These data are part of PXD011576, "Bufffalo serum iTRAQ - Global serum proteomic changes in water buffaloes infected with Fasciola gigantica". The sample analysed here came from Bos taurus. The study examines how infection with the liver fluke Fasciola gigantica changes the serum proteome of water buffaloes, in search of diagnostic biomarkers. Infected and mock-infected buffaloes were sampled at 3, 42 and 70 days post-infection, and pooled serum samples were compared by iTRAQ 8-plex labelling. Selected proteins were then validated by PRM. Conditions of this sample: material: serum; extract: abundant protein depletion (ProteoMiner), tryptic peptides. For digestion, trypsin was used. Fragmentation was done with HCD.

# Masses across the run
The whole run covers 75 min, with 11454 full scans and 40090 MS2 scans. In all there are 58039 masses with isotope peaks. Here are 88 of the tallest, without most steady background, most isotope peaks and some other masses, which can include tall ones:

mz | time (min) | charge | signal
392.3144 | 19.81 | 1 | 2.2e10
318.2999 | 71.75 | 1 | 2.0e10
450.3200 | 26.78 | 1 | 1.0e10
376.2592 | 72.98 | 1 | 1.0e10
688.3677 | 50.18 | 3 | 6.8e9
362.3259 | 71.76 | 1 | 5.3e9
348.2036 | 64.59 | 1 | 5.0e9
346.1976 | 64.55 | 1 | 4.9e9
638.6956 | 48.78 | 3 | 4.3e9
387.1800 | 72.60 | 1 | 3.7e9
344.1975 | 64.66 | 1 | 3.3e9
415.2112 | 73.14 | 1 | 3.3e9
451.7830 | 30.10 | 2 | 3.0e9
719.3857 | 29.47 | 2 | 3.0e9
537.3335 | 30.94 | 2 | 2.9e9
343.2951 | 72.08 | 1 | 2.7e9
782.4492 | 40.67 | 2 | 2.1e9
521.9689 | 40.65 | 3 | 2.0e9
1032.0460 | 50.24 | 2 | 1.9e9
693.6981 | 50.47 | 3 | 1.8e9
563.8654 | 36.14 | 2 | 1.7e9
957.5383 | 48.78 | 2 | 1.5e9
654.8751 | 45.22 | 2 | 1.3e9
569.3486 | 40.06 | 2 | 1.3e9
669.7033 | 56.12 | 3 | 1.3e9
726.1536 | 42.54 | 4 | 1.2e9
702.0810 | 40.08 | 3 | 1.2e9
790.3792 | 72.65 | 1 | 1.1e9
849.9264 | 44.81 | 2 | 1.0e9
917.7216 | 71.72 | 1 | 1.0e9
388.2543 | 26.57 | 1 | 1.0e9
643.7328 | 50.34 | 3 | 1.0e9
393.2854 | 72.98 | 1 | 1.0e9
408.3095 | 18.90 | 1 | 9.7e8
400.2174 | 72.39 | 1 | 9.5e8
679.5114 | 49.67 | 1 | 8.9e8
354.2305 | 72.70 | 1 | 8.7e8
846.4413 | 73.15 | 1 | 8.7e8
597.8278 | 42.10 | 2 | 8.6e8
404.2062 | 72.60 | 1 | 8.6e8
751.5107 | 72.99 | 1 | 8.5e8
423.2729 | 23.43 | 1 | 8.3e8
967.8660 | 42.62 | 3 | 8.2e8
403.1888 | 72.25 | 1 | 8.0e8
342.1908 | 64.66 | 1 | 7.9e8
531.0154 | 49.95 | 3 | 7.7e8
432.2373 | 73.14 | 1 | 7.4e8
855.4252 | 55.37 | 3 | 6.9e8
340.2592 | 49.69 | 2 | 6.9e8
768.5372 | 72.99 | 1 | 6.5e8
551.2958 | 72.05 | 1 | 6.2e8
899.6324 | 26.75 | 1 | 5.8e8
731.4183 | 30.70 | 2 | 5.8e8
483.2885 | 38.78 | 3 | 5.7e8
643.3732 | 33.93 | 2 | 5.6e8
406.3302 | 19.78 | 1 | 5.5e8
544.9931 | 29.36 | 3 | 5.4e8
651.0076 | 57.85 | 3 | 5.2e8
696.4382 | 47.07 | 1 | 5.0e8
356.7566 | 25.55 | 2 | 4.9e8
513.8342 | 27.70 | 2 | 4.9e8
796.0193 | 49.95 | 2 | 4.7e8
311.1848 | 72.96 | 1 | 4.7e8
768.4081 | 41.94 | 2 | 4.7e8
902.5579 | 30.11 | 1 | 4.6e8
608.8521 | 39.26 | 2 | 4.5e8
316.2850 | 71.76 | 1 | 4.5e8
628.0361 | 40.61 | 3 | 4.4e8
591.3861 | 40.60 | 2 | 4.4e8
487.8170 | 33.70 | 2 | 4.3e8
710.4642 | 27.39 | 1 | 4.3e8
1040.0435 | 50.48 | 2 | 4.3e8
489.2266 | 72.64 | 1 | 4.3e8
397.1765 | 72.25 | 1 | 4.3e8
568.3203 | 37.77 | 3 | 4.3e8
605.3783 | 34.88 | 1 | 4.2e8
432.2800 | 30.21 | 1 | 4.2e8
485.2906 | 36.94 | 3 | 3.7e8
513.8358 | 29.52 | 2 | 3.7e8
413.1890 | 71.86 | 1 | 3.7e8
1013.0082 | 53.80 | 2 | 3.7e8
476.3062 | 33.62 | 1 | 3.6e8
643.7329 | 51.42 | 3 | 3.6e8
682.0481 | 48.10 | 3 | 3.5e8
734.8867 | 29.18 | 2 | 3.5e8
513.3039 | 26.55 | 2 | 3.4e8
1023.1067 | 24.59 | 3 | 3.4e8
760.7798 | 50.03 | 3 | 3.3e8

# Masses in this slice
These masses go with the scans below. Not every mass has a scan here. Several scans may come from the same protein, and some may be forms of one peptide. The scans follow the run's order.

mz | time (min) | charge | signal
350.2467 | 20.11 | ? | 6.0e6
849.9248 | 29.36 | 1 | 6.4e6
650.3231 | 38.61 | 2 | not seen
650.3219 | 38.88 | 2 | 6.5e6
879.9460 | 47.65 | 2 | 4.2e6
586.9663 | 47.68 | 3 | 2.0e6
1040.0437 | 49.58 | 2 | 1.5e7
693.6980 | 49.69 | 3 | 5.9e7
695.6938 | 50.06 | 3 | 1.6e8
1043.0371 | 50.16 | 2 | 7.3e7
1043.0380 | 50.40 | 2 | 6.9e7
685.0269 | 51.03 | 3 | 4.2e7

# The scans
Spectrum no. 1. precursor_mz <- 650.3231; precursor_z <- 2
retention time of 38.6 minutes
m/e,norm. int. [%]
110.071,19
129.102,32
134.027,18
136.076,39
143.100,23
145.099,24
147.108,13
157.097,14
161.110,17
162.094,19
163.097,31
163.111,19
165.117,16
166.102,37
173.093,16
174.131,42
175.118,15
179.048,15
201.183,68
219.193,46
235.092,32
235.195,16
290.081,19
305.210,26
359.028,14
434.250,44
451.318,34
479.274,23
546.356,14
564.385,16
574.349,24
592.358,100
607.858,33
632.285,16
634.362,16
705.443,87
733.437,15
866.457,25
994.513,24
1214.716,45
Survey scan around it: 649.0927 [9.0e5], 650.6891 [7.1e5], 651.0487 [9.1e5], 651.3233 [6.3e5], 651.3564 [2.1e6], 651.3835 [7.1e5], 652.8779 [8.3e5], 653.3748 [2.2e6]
Labelled peaks: 235.092 (y2), 479.274 (b2), 592.358 (b3), 705.443 (b4), 866.457 (b5), 994.513 (b6), 574.349 (b3-H2O), 305.210 (whole tag)
Putative IDs:
1. [+304.2054]-SSLIC[+58.0055]QATD (good)

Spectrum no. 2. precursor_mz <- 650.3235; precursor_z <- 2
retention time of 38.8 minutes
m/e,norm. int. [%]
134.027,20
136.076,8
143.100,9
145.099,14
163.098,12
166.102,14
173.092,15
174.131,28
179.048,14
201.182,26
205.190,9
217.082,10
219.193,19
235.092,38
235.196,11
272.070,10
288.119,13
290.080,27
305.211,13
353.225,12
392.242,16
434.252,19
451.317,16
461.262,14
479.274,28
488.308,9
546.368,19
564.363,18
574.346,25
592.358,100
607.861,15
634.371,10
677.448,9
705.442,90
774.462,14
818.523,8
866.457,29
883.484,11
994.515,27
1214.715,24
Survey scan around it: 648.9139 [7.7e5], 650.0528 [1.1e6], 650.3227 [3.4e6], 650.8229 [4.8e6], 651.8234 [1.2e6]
Same precursor as scan 1 and at about the same time. Shared peaks include that scan's b2, b3, b4, b5, b6 and y2.
Labelled peaks: 235.092 (y2), 392.242 (b1), 479.274 (b2), 592.358 (b3), 705.442 (b4), 866.457 (b5), 994.515 (b6), 217.082 (y2-H2O), 288.119 (y3-H2O), 461.262 (b2-H2O), 574.346 (b3-H2O), 564.363 (a3), 677.448 (a4), 173.092 (internal AT), 290.080 (internal C[+58.0055]Q), 305.211 (whole tag)
Putative IDs:
1. [+304.2054]-SSLIC[+58.0055]QATD (good)

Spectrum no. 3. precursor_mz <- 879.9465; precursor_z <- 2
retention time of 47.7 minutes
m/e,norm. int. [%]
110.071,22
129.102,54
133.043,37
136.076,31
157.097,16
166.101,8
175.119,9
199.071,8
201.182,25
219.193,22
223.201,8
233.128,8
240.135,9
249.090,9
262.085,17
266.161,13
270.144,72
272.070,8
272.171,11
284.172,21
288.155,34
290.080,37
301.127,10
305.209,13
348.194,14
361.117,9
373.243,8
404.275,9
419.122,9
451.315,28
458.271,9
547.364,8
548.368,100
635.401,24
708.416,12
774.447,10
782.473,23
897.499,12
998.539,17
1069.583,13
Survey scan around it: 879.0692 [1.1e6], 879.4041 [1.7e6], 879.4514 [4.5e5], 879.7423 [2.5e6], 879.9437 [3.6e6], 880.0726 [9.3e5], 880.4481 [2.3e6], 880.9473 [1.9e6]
Labelled peaks: 451.315 (y1), 548.368 (y2), 635.401 (y3), 782.473 (y4), 897.499 (y5), 998.539 (y6), 1069.583 (y7), 288.155 (b3), 270.144 (b3-H2O), 262.085 (internal C[+58.0055]Q-CO), 290.080 (internal C[+58.0055]Q), 361.117 (internal C[+58.0055]QA)
Putative IDs:
1. SSLIC[+58.0055]QATDFSPK[+304.2054] (good)

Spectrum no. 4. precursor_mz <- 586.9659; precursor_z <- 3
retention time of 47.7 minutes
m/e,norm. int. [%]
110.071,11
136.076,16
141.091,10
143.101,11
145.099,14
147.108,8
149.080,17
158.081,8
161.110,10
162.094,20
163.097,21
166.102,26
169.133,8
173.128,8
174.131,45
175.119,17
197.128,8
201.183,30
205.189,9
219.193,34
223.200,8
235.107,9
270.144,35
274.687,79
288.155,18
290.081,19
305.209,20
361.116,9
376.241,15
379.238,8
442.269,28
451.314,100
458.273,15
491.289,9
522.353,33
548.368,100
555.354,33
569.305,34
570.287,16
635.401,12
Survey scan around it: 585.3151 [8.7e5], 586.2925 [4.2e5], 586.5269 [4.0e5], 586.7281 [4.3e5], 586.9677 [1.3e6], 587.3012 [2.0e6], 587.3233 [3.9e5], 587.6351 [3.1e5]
The same neutral mass as scan 3, in a different charge state and at about the same time. The peaks in common include that scan's b3, y1, y2 and y3.
Labelled peaks: 451.314 (y1), 548.368 (y2), 274.687 (y2++), 635.401 (y3), 288.155 (b3), 270.144 (b3-H2O), 361.116 (internal C[+58.0055]QA), 305.209 (whole tag)
Putative IDs:
1. SSLIC[+58.0055]QATDFSPK[+304.2054] (tentative)

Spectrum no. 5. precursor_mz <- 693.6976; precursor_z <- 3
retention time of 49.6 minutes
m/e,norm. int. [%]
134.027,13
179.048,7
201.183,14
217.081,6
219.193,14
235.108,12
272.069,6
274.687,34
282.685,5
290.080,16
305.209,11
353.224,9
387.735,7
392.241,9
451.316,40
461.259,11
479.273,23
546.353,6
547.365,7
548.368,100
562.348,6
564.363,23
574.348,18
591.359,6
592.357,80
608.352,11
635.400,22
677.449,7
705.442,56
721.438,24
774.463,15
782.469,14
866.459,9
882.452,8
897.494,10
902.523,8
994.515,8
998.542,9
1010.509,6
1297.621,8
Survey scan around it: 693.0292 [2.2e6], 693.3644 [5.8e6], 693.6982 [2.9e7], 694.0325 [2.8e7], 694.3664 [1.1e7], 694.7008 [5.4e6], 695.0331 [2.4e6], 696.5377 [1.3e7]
Labelled peaks: none
Putative IDs: none found

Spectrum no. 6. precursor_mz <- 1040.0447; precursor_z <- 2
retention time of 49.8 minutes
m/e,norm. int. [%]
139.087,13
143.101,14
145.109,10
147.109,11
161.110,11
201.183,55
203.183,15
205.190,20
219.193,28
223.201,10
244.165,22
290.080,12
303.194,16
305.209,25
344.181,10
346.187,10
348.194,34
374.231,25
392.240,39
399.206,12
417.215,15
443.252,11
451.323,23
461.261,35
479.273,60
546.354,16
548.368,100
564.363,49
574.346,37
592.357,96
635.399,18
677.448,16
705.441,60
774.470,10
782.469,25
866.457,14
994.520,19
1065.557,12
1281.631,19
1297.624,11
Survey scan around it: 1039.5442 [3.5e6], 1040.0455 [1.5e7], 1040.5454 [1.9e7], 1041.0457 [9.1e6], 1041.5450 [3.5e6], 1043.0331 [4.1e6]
Labelled peaks: none
Putative IDs: none found

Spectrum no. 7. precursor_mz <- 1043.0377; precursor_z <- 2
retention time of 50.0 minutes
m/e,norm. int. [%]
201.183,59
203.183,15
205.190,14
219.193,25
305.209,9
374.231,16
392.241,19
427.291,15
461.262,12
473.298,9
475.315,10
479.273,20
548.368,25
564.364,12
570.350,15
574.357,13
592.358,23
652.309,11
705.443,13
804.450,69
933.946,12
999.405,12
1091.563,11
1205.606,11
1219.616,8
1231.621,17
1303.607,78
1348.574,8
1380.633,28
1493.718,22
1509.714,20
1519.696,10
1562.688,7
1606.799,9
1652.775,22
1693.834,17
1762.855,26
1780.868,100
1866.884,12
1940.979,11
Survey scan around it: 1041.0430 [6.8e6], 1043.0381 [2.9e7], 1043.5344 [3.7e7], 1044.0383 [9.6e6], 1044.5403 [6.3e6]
Labelled peaks: 548.368 (y2), 1091.563 (y7), 1219.616 (y8), 1380.633 (y9), 1493.718 (y10), 1606.799 (y11), 1693.834 (y12), 392.241 (b1), 479.273 (b2), 592.358 (b3), 705.443 (b4), 1303.607 (b9), 461.262 (b2-H2O), 1519.696 (b11-H2O), 564.364 (a3), 305.209 (whole tag)
Putative IDs:
1. (itraq8)-SSLIC(cm)QATDFSPK(itraq8) with a sodium ion in place of a proton (+21.982 Da) (unlocalised) (tentative)

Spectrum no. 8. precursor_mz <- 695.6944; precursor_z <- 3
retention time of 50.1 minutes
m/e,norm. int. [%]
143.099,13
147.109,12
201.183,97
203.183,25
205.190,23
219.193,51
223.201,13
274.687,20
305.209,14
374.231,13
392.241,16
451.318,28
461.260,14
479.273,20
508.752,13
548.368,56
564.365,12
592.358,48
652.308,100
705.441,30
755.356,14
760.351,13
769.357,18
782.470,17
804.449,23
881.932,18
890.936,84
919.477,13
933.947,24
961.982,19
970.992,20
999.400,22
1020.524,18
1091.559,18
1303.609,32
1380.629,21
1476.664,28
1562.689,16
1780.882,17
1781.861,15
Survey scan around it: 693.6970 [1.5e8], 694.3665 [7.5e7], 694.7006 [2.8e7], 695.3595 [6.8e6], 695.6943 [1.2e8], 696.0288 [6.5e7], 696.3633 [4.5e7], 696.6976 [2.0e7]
Labelled peaks: 451.318 (y1), 548.368 (y2), 274.687 (y2++), 782.470 (y4), 919.477 (y5), 1020.524 (y6), 1091.559 (y7), 1380.629 (y9), 392.241 (b1), 479.273 (b2), 592.358 (b3), 705.441 (b4), 1303.609 (b9), 461.260 (b2-H2O), 564.365 (a3), 305.209 (whole tag)
Putative IDs:
1. (itraq8)-SSLIC(cm)QATDFSPK(itraq8) with a sodium ion in place of a proton (+21.982 Da) (unlocalised) (tentative)

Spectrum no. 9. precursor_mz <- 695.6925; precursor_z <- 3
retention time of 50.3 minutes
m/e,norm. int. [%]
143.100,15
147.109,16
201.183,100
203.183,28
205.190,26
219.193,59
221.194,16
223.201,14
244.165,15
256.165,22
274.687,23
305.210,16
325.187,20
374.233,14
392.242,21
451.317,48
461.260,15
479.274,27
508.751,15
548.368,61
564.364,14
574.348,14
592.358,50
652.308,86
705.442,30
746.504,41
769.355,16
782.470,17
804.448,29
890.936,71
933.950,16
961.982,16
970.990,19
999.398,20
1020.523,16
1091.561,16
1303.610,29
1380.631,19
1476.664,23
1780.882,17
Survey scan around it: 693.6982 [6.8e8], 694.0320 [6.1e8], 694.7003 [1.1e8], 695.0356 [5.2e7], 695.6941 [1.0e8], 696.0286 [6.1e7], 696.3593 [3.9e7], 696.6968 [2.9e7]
Labelled peaks: 451.317 (y1), 548.368 (y2), 274.687 (y2++), 782.470 (y4), 1020.523 (y6), 1091.561 (y7), 1380.631 (y9), 392.242 (b1), 479.274 (b2), 592.358 (b3), 705.442 (b4), 1303.610 (b9), 461.260 (b2-H2O), 574.348 (b3-H2O), 564.364 (a3), 305.210 (whole tag)
Putative IDs:
1. (itraq8)-SSLIC(cm)QATDFSPK(itraq8) + a sodium ion in place of a proton (+21.982 Da) (site open) (tentative)

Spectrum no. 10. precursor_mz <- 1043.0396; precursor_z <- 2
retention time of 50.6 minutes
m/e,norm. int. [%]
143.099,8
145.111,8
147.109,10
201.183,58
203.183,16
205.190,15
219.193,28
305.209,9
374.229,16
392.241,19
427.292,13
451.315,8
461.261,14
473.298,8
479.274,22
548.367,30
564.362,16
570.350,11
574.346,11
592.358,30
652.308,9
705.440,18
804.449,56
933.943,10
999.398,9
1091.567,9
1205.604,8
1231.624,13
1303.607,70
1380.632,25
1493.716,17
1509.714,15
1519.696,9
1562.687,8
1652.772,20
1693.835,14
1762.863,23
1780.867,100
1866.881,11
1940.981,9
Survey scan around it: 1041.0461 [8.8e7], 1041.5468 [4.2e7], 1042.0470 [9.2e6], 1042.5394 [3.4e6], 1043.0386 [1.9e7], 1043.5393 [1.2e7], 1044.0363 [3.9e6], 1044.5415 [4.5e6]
Labelled peaks: 451.315 (y1), 548.367 (y2), 1091.567 (y7), 1380.632 (y9), 1493.716 (y10), 1693.835 (y12), 392.241 (b1), 479.274 (b2), 592.358 (b3), 705.440 (b4), 1303.607 (b9), 461.261 (b2-H2O), 574.346 (b3-H2O), 1519.696 (b11-H2O), 564.362 (a3), 305.209 (whole tag)
Putative IDs:
1. (itraq8)-SSLIC(cm)QATDFSPK(itraq8) and a sodium ion in place of a proton (+21.982 Da), position not fixed by the fragments (tentative)

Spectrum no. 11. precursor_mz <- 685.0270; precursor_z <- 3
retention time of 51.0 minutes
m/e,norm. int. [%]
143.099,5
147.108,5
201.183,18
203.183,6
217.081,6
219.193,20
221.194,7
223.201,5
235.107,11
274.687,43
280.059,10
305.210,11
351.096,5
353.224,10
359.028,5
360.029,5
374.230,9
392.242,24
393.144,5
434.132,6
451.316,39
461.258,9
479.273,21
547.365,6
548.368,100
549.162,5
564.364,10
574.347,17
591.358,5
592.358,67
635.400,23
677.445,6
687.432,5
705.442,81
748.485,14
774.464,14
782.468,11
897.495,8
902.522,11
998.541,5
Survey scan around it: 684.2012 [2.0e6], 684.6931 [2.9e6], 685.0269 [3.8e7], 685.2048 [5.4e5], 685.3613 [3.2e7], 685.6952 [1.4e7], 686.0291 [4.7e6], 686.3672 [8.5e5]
Labelled peaks: 451.316 (y1), 548.368 (y2), 274.687 (y2++), 635.400 (y3), 782.468 (y4), 897.495 (y5), 998.541 (y6), 392.242 (b1), 479.273 (b2), 592.358 (b3), 705.442 (b4), 574.347 (b3-H2O), 687.432 (b4-H2O), 564.364 (a3), 677.445 (a4), 217.081 (internal TD), 235.107 (internal FS), 280.059 (internal C[+47.9847]Q), 351.096 (internal C[+47.9847]QA), 393.144 (internal IC[+47.9847]Q), 305.210 (whole tag)
Putative IDs:
1. [+304.2054]-SSLIC[+47.9847]QATDFSPK[+304.2054] (tentative)

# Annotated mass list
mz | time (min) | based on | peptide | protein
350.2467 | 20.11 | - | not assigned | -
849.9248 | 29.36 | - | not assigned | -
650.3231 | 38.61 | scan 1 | [+304.2054]-SSLIC[+58.0055]QATD | Ig mu chain C region (A0A3Q1M032)
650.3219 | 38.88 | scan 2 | [+304.2054]-SSLIC[+58.0055]QATD | Ig mu chain C region (A0A3Q1M032)
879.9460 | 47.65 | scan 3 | SSLIC[+58.0055]QATDFSPK[+304.2054] | Ig mu chain C region (A0A3Q1M032)
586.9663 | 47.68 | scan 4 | SSLIC[+58.0055]QATDFSPK[+304.2054] (uncertain) | Ig mu chain C region (A0A3Q1M032), if the peptide is right
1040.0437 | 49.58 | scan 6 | not assigned | -
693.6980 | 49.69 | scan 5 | not assigned | -
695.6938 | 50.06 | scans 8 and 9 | (itraq8)-SSLIC(cm)QATDFSPK(itraq8) with a sodium ion in place of a proton (+21.982 Da); the site is not settled (only a guess) | Ig mu chain C region (A0A3Q1M032), if the peptide is right
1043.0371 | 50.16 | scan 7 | (itraq8)-SSLIC(cm)QATDFSPK(itraq8) and a sodium ion in place of a proton (+21.982 Da), position not fixed by the fragments (only a guess) | Ig mu chain C region (A0A3Q1M032), if the peptide is right
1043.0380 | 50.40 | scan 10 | (itraq8)-SSLIC(cm)QATDFSPK(itraq8) with a sodium ion in place of a proton (+21.982 Da) (unlocalised) (only a guess) | Ig mu chain C region (A0A3Q1M032), if the peptide is right
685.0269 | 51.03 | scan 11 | [+304.2054]-SSLIC[+47.9847]QATDFSPK[+304.2054] (only a guess) | Ig mu chain C region (A0A3Q1M032), if the peptide is right

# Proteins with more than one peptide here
- Scans 1, 2 and 3: 2 peptides of Ig mu chain C region (A0A3Q1M032, Bos taurus). These scans cover residues 183-195 of its 503 residues. Scans 4, 7, 8, 9, 10 and 11 may belong here too.